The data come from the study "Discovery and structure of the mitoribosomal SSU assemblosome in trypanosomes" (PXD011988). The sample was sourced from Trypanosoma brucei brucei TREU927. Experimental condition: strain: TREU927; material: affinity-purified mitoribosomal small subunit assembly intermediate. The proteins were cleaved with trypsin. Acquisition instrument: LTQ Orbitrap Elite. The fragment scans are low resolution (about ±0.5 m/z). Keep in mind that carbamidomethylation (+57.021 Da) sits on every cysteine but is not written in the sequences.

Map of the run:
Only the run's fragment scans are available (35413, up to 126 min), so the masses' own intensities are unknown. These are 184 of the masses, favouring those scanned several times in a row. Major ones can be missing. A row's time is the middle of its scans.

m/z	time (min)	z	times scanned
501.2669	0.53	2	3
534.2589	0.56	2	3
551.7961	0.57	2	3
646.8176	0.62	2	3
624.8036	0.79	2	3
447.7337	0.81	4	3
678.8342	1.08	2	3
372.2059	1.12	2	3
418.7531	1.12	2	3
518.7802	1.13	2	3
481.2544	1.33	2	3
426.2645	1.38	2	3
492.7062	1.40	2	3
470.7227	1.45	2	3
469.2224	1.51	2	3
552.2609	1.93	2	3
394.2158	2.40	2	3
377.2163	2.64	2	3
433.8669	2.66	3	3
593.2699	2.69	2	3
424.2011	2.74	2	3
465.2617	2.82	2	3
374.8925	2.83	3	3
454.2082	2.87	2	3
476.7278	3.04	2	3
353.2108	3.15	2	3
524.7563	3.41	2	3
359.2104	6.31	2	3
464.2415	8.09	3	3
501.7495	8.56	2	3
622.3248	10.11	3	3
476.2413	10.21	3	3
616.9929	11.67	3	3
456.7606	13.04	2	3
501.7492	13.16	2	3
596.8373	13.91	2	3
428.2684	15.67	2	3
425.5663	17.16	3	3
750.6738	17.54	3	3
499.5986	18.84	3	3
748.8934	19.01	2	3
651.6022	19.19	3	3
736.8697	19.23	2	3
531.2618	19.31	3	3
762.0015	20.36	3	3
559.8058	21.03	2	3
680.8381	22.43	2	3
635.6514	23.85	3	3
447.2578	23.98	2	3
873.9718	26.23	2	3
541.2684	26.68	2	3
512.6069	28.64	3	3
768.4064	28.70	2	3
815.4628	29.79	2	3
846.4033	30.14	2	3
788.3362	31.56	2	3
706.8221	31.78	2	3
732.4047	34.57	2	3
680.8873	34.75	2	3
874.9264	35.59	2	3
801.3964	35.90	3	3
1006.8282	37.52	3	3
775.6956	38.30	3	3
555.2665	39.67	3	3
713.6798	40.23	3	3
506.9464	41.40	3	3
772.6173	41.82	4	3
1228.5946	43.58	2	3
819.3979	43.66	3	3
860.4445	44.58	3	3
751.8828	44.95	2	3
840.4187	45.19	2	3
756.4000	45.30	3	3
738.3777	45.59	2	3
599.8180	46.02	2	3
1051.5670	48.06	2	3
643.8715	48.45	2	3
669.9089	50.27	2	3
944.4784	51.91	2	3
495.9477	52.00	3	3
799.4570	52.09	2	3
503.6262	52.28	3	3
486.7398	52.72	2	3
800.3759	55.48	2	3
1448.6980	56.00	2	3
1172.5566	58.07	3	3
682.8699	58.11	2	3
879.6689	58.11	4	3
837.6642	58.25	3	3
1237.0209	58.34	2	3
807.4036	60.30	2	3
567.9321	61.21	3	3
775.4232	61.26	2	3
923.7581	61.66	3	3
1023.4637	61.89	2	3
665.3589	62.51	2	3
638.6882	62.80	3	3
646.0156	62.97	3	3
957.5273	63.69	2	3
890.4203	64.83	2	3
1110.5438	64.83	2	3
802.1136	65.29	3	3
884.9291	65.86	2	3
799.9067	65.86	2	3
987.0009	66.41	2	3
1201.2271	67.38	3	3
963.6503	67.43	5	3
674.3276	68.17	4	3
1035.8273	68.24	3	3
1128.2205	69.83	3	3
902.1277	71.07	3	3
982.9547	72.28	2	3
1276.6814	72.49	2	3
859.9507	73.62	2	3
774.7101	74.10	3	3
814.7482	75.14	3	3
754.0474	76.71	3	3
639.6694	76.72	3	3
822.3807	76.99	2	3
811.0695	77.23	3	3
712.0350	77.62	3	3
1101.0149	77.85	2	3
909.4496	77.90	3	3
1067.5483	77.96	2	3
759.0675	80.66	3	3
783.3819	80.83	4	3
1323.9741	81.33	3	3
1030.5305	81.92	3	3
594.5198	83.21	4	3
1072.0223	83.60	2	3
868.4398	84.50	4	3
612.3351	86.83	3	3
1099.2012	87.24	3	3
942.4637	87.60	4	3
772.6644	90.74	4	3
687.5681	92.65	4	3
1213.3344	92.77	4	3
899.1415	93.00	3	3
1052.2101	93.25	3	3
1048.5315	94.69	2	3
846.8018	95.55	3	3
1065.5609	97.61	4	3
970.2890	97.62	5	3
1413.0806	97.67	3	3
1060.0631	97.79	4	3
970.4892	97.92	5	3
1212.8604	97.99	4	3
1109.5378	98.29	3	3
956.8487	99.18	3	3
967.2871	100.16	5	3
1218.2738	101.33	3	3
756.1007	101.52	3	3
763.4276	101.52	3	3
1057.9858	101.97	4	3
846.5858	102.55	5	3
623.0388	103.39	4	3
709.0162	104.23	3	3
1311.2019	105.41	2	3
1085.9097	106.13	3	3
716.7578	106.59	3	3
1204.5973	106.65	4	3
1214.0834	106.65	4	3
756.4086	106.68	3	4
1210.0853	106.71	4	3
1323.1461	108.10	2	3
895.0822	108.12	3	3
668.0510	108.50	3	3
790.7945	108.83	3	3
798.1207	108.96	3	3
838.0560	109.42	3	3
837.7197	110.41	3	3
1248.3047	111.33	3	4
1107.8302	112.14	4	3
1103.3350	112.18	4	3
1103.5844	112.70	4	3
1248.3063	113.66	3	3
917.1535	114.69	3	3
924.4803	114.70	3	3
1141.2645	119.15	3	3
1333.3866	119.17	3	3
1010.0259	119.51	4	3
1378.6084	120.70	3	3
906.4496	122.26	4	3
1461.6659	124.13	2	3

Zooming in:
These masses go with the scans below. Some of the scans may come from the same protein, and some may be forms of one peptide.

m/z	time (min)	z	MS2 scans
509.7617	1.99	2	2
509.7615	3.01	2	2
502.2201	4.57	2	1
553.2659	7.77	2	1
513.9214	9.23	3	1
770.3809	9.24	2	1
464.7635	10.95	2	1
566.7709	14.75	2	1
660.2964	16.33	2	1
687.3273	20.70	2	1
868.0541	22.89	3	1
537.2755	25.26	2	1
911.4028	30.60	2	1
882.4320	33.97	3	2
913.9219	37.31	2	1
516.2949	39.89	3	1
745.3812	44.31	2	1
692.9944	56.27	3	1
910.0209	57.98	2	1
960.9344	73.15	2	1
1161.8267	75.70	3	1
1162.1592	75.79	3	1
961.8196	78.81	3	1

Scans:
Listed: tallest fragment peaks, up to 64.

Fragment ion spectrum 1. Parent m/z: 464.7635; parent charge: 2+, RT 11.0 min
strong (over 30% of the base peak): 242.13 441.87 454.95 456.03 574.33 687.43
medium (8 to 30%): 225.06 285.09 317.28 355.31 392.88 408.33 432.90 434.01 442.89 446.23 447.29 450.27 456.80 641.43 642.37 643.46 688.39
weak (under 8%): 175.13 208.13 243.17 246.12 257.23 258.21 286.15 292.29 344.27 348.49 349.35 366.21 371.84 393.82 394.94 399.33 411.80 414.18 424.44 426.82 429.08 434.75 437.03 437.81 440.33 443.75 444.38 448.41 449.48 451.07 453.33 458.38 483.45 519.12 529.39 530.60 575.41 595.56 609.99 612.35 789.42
Ion assignments: 175.13 -> y1; 246.12 -> y2; 317.28 -> y3; 446.23 -> y4; 574.33 -> y5; 687.43 -> y6; 408.33 -> y7++; 242.13 -> b2; 355.31 -> b3; 483.45 -> b4; 612.35 -> b5; 225.06 -> b2-NH3; 575.41 -> y5 13C; 688.39 -> y6 13C
Rank 1: LQLQEAAR (high, 99%)

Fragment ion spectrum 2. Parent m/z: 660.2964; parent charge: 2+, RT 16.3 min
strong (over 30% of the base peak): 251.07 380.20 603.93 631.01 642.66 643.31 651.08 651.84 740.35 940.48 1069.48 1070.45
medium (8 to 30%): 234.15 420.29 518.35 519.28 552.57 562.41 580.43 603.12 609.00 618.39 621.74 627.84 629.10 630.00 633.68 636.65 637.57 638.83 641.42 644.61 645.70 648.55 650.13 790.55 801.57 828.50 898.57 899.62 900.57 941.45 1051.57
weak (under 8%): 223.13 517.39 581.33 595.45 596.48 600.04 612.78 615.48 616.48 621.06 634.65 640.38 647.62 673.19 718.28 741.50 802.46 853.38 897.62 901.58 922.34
Ion assignments: 234.15 -> y2; 420.29 -> y3; 740.35 -> y5; 853.38 -> y6; 940.48 -> y7; 1069.48 -> y8; 603.93 -> y9++; 251.07 -> b2; 380.20 -> b3; 922.34 -> y7-H2O; 223.13 -> a2; 580.43 -> b5 or y4; 651.08 -> p-H2O++; 741.50 -> y5 13C; 941.45 -> y7 13C; 1070.45 -> y8 13C
Rank 1: LHESICCWSK (high, 99%)

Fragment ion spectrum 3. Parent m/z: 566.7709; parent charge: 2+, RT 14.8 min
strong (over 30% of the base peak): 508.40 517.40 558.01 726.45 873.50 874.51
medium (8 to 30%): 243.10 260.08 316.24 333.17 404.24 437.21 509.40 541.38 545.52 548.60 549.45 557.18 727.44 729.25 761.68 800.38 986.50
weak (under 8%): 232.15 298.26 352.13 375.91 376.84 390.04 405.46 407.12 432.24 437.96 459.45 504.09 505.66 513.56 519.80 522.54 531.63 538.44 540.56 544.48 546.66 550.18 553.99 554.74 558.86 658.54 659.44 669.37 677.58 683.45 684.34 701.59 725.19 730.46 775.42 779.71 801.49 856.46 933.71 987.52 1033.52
Ion assignments: 333.17 -> y2; 404.24 -> y3; 541.38 -> y4; 669.37 -> y5; 726.45 -> y6; 873.50 -> y7; 437.21 -> y7++; 1033.52 -> y8; 517.40 -> y8++; 260.08 -> b2; 407.12 -> b3; 729.25 -> b6; 800.38 -> b7; 986.50 -> b8; 316.24 -> y2-NH3; 856.46 -> y7-NH3; 243.10 -> b2-NH3; 232.15 -> a2; 558.01 -> p-H2O++; 727.44 -> y6 13C; 801.49 -> b7 13C; 874.51 -> y7 13C; 987.52 -> b8 13C
Rank 1: VCFGQHAWK (high, 99%)

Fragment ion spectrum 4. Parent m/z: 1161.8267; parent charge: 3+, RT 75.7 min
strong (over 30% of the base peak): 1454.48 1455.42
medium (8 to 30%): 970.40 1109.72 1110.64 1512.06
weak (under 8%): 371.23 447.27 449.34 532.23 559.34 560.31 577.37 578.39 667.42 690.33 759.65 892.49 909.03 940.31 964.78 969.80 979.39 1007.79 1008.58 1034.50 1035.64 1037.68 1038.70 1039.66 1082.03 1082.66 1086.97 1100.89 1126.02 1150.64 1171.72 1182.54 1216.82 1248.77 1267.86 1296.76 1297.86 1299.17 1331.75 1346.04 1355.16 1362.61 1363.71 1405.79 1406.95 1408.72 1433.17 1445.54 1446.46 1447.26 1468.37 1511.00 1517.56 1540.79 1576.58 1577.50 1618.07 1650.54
Ion assignments: 1109.72 -> y18++; 1296.76 -> y21++; 1405.79 -> y23++; 1454.48 -> y24++; 1511.00 -> y25++; 1576.58 -> y26++; 577.37 -> b5; 560.31 -> b5-NH3
Rank 1: QGFMIPSMCVDGPWTCVWCHEQNTGWGSR (fairly high, 90%)

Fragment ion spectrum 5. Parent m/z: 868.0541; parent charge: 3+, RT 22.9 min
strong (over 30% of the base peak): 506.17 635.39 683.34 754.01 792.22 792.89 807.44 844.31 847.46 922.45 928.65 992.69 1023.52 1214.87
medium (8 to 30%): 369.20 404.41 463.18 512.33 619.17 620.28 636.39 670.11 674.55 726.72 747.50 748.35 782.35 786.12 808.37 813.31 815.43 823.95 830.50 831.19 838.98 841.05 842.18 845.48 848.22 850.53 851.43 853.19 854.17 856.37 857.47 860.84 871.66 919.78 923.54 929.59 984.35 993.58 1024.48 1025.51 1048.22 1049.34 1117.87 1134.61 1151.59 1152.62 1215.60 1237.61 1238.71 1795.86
Ion assignments: 369.20 -> y3; 506.17 -> y4; 635.39 -> y5; 807.44 -> y7; 404.41 -> y7++; 922.45 -> y8; 1023.52 -> y9; 512.33 -> y9++; 1151.59 -> y10; 683.34 -> y12++; 928.65 -> y16++; 992.69 -> y17++; 754.01 -> y19+++; 792.22 -> y20+++; 830.50 -> y21+++; 747.50 -> b6; 1237.61 -> b10; 670.11 -> b11++; 726.72 -> b12++; 841.05 -> b14++; 1795.86 -> b15; 1117.87 -> b19++; 1214.87 -> b21++; 1134.61 -> y10-NH3; 674.55 -> y12-H2O++; 636.39 -> y5 13C; 748.35 -> b6 13C; 808.37 -> y7 13C; 923.54 -> y8 13C; 1024.48 -> y9 13C; 1152.62 -> y10 13C; 1238.71 -> b10 13C
Rank 1: IDDFQKDPYDTLQTDGDEHGHR (high, 99%)

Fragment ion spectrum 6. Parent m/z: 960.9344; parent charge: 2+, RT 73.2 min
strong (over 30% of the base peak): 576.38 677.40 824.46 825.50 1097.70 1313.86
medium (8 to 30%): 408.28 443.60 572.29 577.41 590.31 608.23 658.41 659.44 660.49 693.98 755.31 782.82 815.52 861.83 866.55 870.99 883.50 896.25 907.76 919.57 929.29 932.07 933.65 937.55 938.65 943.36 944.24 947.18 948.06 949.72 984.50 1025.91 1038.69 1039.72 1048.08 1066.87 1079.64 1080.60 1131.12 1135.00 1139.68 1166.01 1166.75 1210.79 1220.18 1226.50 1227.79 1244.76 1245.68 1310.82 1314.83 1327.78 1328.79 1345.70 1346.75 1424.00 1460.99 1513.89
Ion assignments: 408.28 -> y3; 576.38 -> y5; 677.40 -> y6; 824.46 -> y7; 937.55 -> y8; 1038.69 -> y9; 1166.75 -> y10; 1313.86 -> y11; 1460.99 -> y12; 608.23 -> b5; 755.31 -> b6; 883.50 -> b7; 984.50 -> b8; 1097.70 -> b9; 1244.76 -> b10; 1345.70 -> b11; 1513.89 -> b13; 659.44 -> y6-H2O; 919.57 -> y8-H2O; 590.31 -> b5-H2O; 866.55 -> b7-NH3; 1079.64 -> b9-H2O; 1327.78 -> b11-H2O; 577.41 -> y5 13C; 660.49 -> y6-H2O 13C; 825.50 -> y7 13C; 1039.72 -> y9 13C; 1080.60 -> b9-H2O 13C; 1245.68 -> b10 13C; 1314.83 -> y11 13C; 1346.75 -> b11 13C
Rank 1: DEDTFFQTIFTPATCK (high, 99%)

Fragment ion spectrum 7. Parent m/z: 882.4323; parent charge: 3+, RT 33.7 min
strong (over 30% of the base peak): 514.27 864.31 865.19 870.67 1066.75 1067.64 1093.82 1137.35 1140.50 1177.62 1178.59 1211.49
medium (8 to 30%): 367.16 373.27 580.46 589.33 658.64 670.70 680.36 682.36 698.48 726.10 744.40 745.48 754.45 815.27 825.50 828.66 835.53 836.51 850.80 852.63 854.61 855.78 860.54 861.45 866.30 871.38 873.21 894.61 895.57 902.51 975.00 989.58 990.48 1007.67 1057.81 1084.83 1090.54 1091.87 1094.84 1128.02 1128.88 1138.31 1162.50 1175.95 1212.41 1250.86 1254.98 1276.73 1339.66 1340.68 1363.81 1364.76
Ion assignments: 373.27 -> y3; 744.40 -> y6; 902.51 -> y8; 989.58 -> y9; 1090.54 -> y10; 1177.62 -> y11; 1276.73 -> y12; 1363.81 -> y13; 682.36 -> y13++; 1066.75 -> y21++; 1140.50 -> y22++; 1175.95 -> y23++; 1211.49 -> y24++; 1254.98 -> y25++; 367.16 -> b4; 514.27 -> b5; 698.48 -> b7; 894.61 -> b9; 1007.67 -> b10; 1093.82 -> b22++; 1137.35 -> b23++; 680.36 -> b7-H2O; 1084.83 -> b22-H2O++; 589.33 -> y5-H2O or y11++; 726.10 -> y14++ or b15-H2O++; 745.48 -> y6 13C
Rank 1: HSAAFPSPVLSTSSVSTSSAHFSPEK (high, 99%)

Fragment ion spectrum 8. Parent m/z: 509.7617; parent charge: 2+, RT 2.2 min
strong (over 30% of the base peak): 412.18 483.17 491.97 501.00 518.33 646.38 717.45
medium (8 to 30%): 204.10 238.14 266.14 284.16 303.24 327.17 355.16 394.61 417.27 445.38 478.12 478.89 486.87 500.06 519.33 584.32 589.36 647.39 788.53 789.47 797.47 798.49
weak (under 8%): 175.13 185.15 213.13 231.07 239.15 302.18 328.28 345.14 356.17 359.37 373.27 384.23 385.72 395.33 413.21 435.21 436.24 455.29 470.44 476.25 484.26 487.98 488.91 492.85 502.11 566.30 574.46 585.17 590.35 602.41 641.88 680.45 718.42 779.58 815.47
Ion assignments: 204.10 -> y2; 303.24 -> y3; 417.27 -> y4; 518.33 -> y5; 589.36 -> y6; 646.38 -> y7; 717.45 -> y8; 788.53 -> y9; 445.38 -> y10++; 231.07 -> b2; 302.18 -> b3; 373.27 -> b4; 602.41 -> b7; 815.47 -> b9; 213.13 -> b2-H2O; 284.16 -> b3-H2O; 355.16 -> b4-H2O; 412.18 -> b5-H2O; 483.17 -> b6-H2O; 584.32 -> b7-H2O; 797.47 -> b9-H2O; 345.14 -> a4; 501.00 -> p-H2O++; 356.17 -> b4-H2O 13C; 413.21 -> b5-H2O 13C; 484.26 -> b6-H2O 13C; 519.33 -> y5 13C; 585.17 -> b7-H2O 13C; 590.35 -> y6 13C; 647.39 -> y7 13C; 718.42 -> y8 13C; 789.47 -> y9 13C; 798.49 -> b9-H2O 13C
Rank 1: ETAAGATNVGK (high, 99%)

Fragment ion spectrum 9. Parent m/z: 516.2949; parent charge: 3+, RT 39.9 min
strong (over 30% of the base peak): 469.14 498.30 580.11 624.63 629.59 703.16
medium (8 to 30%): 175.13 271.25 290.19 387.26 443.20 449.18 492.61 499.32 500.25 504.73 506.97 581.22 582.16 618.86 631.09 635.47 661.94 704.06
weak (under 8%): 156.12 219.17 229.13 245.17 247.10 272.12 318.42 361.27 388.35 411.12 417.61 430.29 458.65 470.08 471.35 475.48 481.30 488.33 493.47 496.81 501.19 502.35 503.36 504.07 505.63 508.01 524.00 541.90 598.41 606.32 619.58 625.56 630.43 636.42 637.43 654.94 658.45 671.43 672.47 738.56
Ion assignments: 175.13 -> y1; 635.47 -> y5; 443.20 -> y7++; 580.11 -> y9++; 387.26 -> y9+++; 629.59 -> y10++; 703.16 -> y11++; 469.14 -> y11+++; 738.56 -> y12++; 290.19 -> b3; 502.35 -> b5; 271.25 -> y2-NH3; 636.42 -> y5 13C
Rank 1: AAFVLCHIPLHLR (high, 98%)

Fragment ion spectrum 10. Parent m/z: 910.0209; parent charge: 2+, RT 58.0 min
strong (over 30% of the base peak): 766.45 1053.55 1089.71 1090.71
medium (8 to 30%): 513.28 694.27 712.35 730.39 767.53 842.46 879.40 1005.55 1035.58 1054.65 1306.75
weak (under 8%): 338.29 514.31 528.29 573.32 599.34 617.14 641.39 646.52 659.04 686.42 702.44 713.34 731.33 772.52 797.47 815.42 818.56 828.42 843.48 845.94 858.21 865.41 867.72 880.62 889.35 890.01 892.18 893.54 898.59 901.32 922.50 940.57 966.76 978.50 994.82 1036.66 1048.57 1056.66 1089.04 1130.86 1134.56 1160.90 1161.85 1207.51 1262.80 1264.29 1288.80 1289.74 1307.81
Ion assignments: 513.28 -> y5; 766.45 -> y8; 879.40 -> y9; 1089.71 -> y11; 730.39 -> b7; 940.57 -> b9; 1053.55 -> b10; 1306.75 -> b13; 338.29 -> b3-H2O; 641.39 -> b6-H2O; 712.35 -> b7-H2O; 922.50 -> b9-H2O; 1035.58 -> b10-H2O; 1288.80 -> b13-H2O; 702.44 -> a7; 514.31 -> y5 13C; 731.33 -> b7 13C; 767.53 -> y8 13C; 1036.66 -> b10-H2O 13C; 1054.65 -> b10 13C; 1090.71 -> y11 13C; 1289.74 -> b13-H2O 13C; 1307.81 -> b13 13C
Rank 1: EILSDTAPLLPGVPVAAR (fairly high, 90%)

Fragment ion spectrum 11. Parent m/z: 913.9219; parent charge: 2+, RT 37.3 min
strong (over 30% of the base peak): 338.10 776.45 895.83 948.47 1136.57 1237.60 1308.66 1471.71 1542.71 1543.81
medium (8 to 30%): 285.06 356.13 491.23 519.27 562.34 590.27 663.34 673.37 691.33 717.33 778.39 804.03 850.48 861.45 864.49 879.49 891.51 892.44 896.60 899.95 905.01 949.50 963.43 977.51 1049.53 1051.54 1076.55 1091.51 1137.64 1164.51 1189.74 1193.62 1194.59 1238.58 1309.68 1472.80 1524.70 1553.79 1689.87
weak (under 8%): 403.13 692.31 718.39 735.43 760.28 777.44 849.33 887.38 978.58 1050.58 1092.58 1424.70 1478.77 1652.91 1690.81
Ion assignments: 403.13 -> y3; 663.34 -> y5; 776.45 -> y6; 891.51 -> y7; 948.47 -> y8; 1049.53 -> y9; 1136.57 -> y10; 1237.60 -> y11; 1308.66 -> y12; 1471.71 -> y13; 1542.71 -> y14; 1689.87 -> y15; 285.06 -> b2; 356.13 -> b3; 519.27 -> b4; 590.27 -> b5; 691.33 -> b6; 778.39 -> b7; 879.49 -> b8; 1051.54 -> b10; 1164.51 -> b11; 1424.70 -> b13; 1553.79 -> b14; 1652.91 -> b15; 1524.70 -> y14-H2O; 338.10 -> b3-H2O; 673.37 -> b6-H2O; 760.28 -> b7-H2O; 861.45 -> b8-H2O; 491.23 -> a4; 562.34 -> a5; 905.01 -> p-H2O++; 692.31 -> b6 13C; 777.44 -> y6 13C; 892.44 -> y7 13C; 949.50 -> y8 13C; 1050.58 -> y9 13C; 1137.64 -> y10 13C; 1238.58 -> y11 13C; 1309.68 -> y12 13C; 1472.80 -> y13 13C; 1543.81 -> y14 13C; 1690.81 -> y15 13C
Rank 1: HFAYATSTGDIMEEVR (high, 99%)

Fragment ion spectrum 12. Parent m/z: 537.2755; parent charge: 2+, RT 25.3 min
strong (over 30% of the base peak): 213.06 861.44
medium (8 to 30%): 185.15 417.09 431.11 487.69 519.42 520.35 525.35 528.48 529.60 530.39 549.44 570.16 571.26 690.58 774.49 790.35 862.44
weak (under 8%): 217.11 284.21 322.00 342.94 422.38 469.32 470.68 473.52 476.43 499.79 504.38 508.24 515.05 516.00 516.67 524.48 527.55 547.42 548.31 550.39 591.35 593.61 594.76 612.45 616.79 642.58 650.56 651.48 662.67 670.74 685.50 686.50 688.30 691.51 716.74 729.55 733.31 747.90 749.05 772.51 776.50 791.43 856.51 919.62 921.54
Ion assignments: 469.32 -> y3; 570.16 -> y4; 733.31 -> y5; 790.35 -> y6; 861.44 -> y7; 431.11 -> y7++; 487.69 -> y8++; 213.06 -> b2; 284.21 -> b3; 504.38 -> b5; 185.15 -> a2; 528.48 -> p-H2O++; 571.26 -> y4 13C; 791.43 -> y6 13C; 862.44 -> y7 13C
Rank 1: VLAGYTYMR (high, 99%)

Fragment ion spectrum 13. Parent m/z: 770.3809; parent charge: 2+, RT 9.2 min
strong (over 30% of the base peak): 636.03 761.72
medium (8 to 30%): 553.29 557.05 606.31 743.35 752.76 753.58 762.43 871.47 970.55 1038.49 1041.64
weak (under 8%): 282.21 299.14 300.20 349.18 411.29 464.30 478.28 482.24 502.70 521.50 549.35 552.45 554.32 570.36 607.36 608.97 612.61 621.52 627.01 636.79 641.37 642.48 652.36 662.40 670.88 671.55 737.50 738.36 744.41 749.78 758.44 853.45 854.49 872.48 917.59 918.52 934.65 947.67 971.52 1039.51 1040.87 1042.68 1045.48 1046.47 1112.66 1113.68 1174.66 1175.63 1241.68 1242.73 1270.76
Ion assignments: 349.18 -> y3; 478.28 -> y4; 549.35 -> y5; 606.31 -> y6; 743.35 -> y7; 871.47 -> y8; 970.55 -> y9; 1041.64 -> y10; 521.50 -> y10++; 1112.66 -> y11; 557.05 -> y11++; 1241.68 -> y12; 621.52 -> y12++; 670.88 -> y13++; 570.36 -> b6; 934.65 -> b9; 854.49 -> y8-NH3; 282.21 -> b3-NH3; 411.29 -> b4-NH3; 482.24 -> b5-NH3; 552.45 -> b6-H2O; 553.29 -> b6-NH3; 652.36 -> b7-NH3; 917.59 -> b9-NH3; 1174.66 -> b12-NH3; 761.72 -> p-H2O++; 554.32 -> b6-NH3 13C; 607.36 -> y6 13C; 744.41 -> y7 13C; 872.48 -> y8 13C; 918.52 -> b9-NH3 13C; 971.52 -> y9 13C; 1042.68 -> y10 13C; 1113.68 -> y11 13C; 1175.63 -> b12-NH3 13C; 1242.73 -> y12 13C
Rank 1: QAVEAAVQHGAESSR (high, 99%)

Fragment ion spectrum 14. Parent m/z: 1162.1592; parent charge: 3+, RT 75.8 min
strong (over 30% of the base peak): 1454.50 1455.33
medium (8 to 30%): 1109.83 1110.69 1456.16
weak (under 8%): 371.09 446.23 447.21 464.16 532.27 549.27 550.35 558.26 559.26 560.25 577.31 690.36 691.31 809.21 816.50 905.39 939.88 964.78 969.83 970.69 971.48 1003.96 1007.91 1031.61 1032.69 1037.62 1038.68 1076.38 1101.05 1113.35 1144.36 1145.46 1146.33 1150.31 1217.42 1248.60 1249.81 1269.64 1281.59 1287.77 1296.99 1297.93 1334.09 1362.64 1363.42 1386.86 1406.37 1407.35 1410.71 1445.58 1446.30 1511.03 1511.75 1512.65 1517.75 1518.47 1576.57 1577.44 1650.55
Compared with scan 4, this peptide measures about 1.00 Da heavier. The peaks in common include that scan's b5, y18++, y21++, y24++, y25++ and y26++.
Ion assignments: 1109.83 -> y18++; 1296.99 -> y21++; 1362.64 -> y22++; 1406.37 -> y23++; 1454.50 -> y24++; 1511.03 -> y25++; 1007.91 -> y25+++; 1576.57 -> y26++; 577.31 -> b5; 1445.58 -> y24-H2O++; 447.21 -> b4-NH3; 559.26 -> b5-H2O; 1248.60 -> b11-H2O; 549.27 -> a5
Rank 1: QGFMIPSMCVDGPWTCVWCHEQN[Deamidated]TGWGSR (medium, 70%); or QGFMIPSMCVDGPWTCVWCHEQ[Deamidated]NTGWGSR (very low, 20%)

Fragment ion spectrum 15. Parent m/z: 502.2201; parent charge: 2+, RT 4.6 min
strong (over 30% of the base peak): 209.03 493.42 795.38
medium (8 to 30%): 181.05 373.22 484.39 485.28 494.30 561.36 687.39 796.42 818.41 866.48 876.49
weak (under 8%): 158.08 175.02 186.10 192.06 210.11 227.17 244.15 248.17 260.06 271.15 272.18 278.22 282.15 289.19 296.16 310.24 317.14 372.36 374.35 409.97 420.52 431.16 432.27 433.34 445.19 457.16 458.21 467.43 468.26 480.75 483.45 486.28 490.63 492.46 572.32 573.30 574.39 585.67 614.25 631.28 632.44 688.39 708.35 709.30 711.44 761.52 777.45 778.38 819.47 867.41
Ion assignments: 175.02 -> y1; 432.27 -> y3; 561.36 -> y4; 708.35 -> y5; 795.38 -> y6; 866.48 -> y7; 209.03 -> b2; 572.32 -> b5; 158.08 -> y1-NH3; 777.45 -> y6-H2O; 181.05 -> a2; 493.42 -> p-H2O++; 433.34 -> y3 13C; 709.30 -> y5 13C; 796.42 -> y6 13C; 867.41 -> y7 13C
Rank 1: HASFECPR (fairly high, 90%)

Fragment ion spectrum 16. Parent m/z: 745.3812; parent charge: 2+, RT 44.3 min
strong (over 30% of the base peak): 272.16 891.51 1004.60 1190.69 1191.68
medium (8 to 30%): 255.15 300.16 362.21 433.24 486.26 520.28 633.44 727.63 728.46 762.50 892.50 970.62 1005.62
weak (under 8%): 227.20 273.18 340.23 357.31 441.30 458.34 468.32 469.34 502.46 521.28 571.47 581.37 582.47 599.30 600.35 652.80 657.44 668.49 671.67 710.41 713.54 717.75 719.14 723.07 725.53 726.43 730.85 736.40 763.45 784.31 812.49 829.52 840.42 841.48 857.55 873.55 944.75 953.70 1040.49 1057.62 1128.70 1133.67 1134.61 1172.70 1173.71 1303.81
Ion assignments: 362.21 -> y3; 433.24 -> y4; 520.28 -> y5; 633.44 -> y6; 762.50 -> y7; 891.51 -> y8; 1004.60 -> y9; 1133.67 -> y10; 1190.69 -> y11; 1303.81 -> y12; 300.16 -> b2; 357.31 -> b3; 486.26 -> b4; 599.30 -> b5; 728.46 -> b6; 857.55 -> b7; 970.62 -> b8; 1057.62 -> b9; 1128.70 -> b10; 873.55 -> y8-H2O; 1172.70 -> y11-H2O; 468.32 -> b4-H2O; 581.37 -> b5-H2O; 710.41 -> b6-H2O; 272.16 -> a2; 458.34 -> a4; 571.47 -> a5; 829.52 -> a7; 736.40 -> p-H2O++; 521.28 -> y5 13C; 600.35 -> b5 13C; 763.45 -> y7 13C; 892.50 -> y8 13C; 1005.62 -> y9 13C; 1134.61 -> y10 13C; 1191.68 -> y11 13C
Rank 1: WIGEIEELSASQK (high, 99%)

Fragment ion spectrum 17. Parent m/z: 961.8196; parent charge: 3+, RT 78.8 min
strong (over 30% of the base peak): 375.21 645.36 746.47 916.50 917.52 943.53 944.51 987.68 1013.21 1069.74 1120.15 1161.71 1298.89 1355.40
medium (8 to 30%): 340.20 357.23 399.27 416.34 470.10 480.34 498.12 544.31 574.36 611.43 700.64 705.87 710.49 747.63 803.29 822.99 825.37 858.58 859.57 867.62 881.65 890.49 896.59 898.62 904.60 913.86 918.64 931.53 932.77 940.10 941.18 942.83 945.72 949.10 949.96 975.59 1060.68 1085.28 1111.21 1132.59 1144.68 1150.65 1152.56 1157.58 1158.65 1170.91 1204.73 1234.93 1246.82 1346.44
Ion assignments: 416.34 -> y3; 544.31 -> y4; 645.36 -> y5; 746.47 -> y6; 859.57 -> y7; 916.50 -> y8; 987.68 -> y9; 1150.65 -> y10; 611.43 -> y11++; 1158.65 -> b11; 867.62 -> b17++; 949.10 -> b18++; 1013.21 -> b20++; 1069.74 -> b21++; 1120.15 -> b22++; 1170.91 -> b23++; 1234.93 -> b24++; 1298.89 -> b25++; 1355.40 -> b26++; 399.27 -> y3-NH3; 822.99 -> b16-H2O++; 858.58 -> b17-H2O++; 940.10 -> b18-H2O++; 975.59 -> b19-H2O++; 1060.68 -> b21-H2O++; 1111.21 -> b22-H2O++; 1161.71 -> b23-H2O++; 898.62 -> b9 or y8-H2O; 747.63 -> y6 13C; 917.52 -> y8 13C
Rank 1: GSTLFALAHLFGCTDAAYAGLTTQQLR (high, 99%)

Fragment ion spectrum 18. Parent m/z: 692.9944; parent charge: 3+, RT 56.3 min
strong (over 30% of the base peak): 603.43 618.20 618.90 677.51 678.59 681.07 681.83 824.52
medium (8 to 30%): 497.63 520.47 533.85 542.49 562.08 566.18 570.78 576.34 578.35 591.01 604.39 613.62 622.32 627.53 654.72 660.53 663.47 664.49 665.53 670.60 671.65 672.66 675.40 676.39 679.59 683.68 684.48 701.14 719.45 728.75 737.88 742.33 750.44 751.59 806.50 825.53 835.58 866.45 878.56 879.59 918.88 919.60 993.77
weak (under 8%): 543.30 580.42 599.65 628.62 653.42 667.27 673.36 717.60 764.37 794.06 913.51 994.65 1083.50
Relative to scan 6, the neutral mass is about 156.11 Da heavier. Recurring here: that scan's y5, y6 and y7. Shifted by that mass: scan 6's b5 to 764.37 (b6 here).
Ion assignments: 576.34 -> y5; 677.51 -> y6; 824.52 -> y7; 764.37 -> b6; 520.47 -> b8++; 570.78 -> b9++; 627.53 -> b10++; 701.14 -> b11++; 751.59 -> b12++; 835.58 -> b14++; 825.53 -> y7 13C
Rank 1: RDEDTFFQTIFTPATCK (fairly high, 90%)

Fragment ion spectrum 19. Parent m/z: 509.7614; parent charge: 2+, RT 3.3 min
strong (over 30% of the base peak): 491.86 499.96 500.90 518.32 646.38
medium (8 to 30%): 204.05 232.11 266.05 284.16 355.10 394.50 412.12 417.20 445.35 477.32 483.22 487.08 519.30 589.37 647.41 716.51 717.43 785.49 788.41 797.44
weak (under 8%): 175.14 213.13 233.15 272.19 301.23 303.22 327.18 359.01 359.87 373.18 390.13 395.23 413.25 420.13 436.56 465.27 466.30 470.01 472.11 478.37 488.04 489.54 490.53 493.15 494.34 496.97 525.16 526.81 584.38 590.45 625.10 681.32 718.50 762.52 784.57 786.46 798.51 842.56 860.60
Same precursor as scan 8. The peaks in common include that scan's y3, y4, y5, y6, y7, y8, y9 and y10++.
Ion assignments: 204.05 -> y2; 303.22 -> y3; 417.20 -> y4; 518.32 -> y5; 589.37 -> y6; 646.38 -> y7; 717.43 -> y8; 788.41 -> y9; 445.35 -> y10++; 373.18 -> b4; 213.13 -> b2-H2O; 284.16 -> b3-H2O; 355.10 -> b4-H2O; 412.12 -> b5-H2O; 483.22 -> b6-H2O; 584.38 -> b7-H2O; 797.44 -> b9-H2O; 500.90 -> p-H2O++; 413.25 -> b5-H2O 13C; 519.30 -> y5 13C; 590.45 -> y6 13C; 647.41 -> y7 13C; 718.50 -> y8 13C
Rank 1: ETAAGATNVGK (high, 99%)

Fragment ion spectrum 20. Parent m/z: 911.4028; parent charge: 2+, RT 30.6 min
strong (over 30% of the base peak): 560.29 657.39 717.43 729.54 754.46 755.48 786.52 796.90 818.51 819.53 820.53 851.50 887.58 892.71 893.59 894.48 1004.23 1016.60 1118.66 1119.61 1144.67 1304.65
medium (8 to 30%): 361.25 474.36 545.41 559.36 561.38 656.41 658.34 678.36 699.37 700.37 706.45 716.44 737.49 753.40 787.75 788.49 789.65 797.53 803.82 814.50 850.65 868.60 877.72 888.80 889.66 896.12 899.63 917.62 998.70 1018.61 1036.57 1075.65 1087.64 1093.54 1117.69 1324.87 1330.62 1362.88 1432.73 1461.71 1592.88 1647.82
Ion assignments: 361.25 -> y2; 474.36 -> y3; 545.41 -> y4; 729.54 -> y6; 786.52 -> y7; 887.58 -> y8; 1016.60 -> y9; 1087.64 -> y10; 1144.67 -> y11; 1304.65 -> y12; 1432.73 -> y14; 1592.88 -> y15; 796.90 -> y15++; 678.36 -> b6; 1036.57 -> b10; 1093.54 -> b11; 1461.71 -> b15; 1647.82 -> b16; 1330.62 -> b14-H2O
Rank 1: TQCGACGAETGPSALWR (high, 99%)

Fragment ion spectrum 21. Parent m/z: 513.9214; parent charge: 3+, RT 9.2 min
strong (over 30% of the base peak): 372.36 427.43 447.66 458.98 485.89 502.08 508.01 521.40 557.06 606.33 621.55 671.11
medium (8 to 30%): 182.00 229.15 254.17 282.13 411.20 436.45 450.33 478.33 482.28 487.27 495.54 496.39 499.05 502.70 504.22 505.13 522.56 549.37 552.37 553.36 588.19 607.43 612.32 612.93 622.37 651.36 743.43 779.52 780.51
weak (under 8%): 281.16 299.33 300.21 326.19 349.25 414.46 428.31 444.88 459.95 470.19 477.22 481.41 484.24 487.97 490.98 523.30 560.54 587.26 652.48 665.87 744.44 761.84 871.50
Same neutral mass as scan 13, in a different charge state and at about the same time. Recurring here: that scan's y5, y6, y7, y8, y10++, y11++, y12++ and y13++.
Ion assignments: 349.25 -> y3; 478.33 -> y4; 549.37 -> y5; 606.33 -> y6; 743.43 -> y7; 372.36 -> y7++; 871.50 -> y8; 436.45 -> y8++; 485.89 -> y9++; 521.40 -> y10++; 557.06 -> y11++; 621.55 -> y12++; 671.11 -> y13++; 447.66 -> y13+++; 299.33 -> b3; 499.05 -> b5; 182.00 -> b2-H2O; 281.16 -> b3-H2O; 282.13 -> b3-NH3; 411.20 -> b4-NH3; 482.28 -> b5-NH3; 552.37 -> b6-H2O; 651.36 -> b7-H2O; 326.19 -> b7-H2O++; 458.98 -> b9-H2O++; 487.27 -> b10-H2O++; 508.01 -> p-H2O+++; 607.43 -> y6 13C
Rank 1: QAVEAAVQHGAESSR (high, 99%)

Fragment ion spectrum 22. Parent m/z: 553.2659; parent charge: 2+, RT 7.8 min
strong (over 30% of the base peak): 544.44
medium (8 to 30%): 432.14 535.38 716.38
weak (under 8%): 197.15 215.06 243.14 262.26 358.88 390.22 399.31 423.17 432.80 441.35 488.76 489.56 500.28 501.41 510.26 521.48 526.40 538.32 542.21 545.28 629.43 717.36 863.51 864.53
Ion assignments: 262.26 -> y2; 399.31 -> y3; 500.28 -> y4; 629.43 -> y5; 716.38 -> y6; 358.88 -> y6++; 863.51 -> y7; 432.14 -> y7++; 243.14 -> b2; 215.06 -> a2; 544.44 -> p-H2O++; 501.41 -> y4 13C; 717.36 -> y6 13C; 864.53 -> y7 13C
Rank 1: ELFSETHSR (high, 99%)

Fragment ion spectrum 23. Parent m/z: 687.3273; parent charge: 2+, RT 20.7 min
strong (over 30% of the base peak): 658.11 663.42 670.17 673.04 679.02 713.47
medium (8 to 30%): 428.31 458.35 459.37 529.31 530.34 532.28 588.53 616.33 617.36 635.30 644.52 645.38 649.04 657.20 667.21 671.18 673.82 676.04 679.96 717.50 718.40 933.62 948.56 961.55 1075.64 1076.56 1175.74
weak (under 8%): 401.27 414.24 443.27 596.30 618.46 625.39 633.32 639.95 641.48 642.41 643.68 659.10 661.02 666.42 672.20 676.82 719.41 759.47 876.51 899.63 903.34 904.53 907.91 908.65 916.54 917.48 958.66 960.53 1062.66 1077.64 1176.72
Ion assignments: 401.27 -> y3; 458.35 -> y4; 529.31 -> y5; 616.33 -> y6; 717.50 -> y7; 903.34 -> y8; 960.53 -> y9; 1075.64 -> y10; 414.24 -> b4; 657.20 -> b6; 916.54 -> b9
Rank 1: AQVDGWTSAGPER (high, 99%)

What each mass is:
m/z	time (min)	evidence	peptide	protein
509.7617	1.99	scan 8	ETAAGATNVGK	Tb07.27E10.570
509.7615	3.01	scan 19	ETAAGATNVGK	Tb07.27E10.570
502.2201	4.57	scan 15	HASFECPR	Tb07.27E10.570
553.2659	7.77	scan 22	ELFSETHSR	Tb07.27E10.570
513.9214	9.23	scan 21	QAVEAAVQHGAESSR	Tb07.27E10.570
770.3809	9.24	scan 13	QAVEAAVQHGAESSR	Tb07.27E10.570
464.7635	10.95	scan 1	LQLQEAAR	Tb07.27E10.570
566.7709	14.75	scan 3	VCFGQHAWK	Tb07.27E10.570
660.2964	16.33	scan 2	LHESICCWSK	Tb07.27E10.570
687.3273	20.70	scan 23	AQVDGWTSAGPER	Tb07.27E10.570
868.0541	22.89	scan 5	IDDFQKDPYDTLQTDGDEHGHR	Tb07.27E10.570
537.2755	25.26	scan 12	VLAGYTYMR	Tb07.27E10.570
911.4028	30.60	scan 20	TQCGACGAETGPSALWR	Tb07.27E10.570
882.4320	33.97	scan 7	HSAAFPSPVLSTSSVSTSSAHFSPEK	Tb07.27E10.570
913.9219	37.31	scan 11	HFAYATSTGDIMEEVR	Tb07.27E10.570
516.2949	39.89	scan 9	AAFVLCHIPLHLR	Tb07.27E10.570
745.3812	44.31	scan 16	WIGEIEELSASQK	Tb07.27E10.570
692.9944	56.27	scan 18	RDEDTFFQTIFTPATCK	Tb07.27E10.570
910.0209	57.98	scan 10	EILSDTAPLLPGVPVAAR	Tb07.27E10.570
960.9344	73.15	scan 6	DEDTFFQTIFTPATCK	Tb07.27E10.570
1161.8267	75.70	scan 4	QGFMIPSMCVDGPWTCVWCHEQNTGWGSR	Tb07.27E10.570
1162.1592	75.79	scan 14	QGFMIPSMCVDGPWTCVWCHEQN[Deamidated]TGWGSR (site uncertain)	Tb07.27E10.570
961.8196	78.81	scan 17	GSTLFALAHLFGCTDAAYAGLTTQQLR	Tb07.27E10.570

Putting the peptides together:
- Scans 1, 2, 3, 4, 5, 6, 7, 8, 9, 10, 11, 12, 13, 14, 15, 16, 17, 18, 19, 20, 21, 22 and 23: 20 peptides of Uncharacterized protein (Tb07.27E10.570, Q57ZG1). These scans cover residues 734-743, 750-760, 779-796, 837-844, 859-884, 887-948, 1001-1009, 1019-1071, 1105-1119, 1135-1143, 1161-1173, 1227-1234, 1238-1250, 1274-1286 and 1298-1319 of its 2068 residues.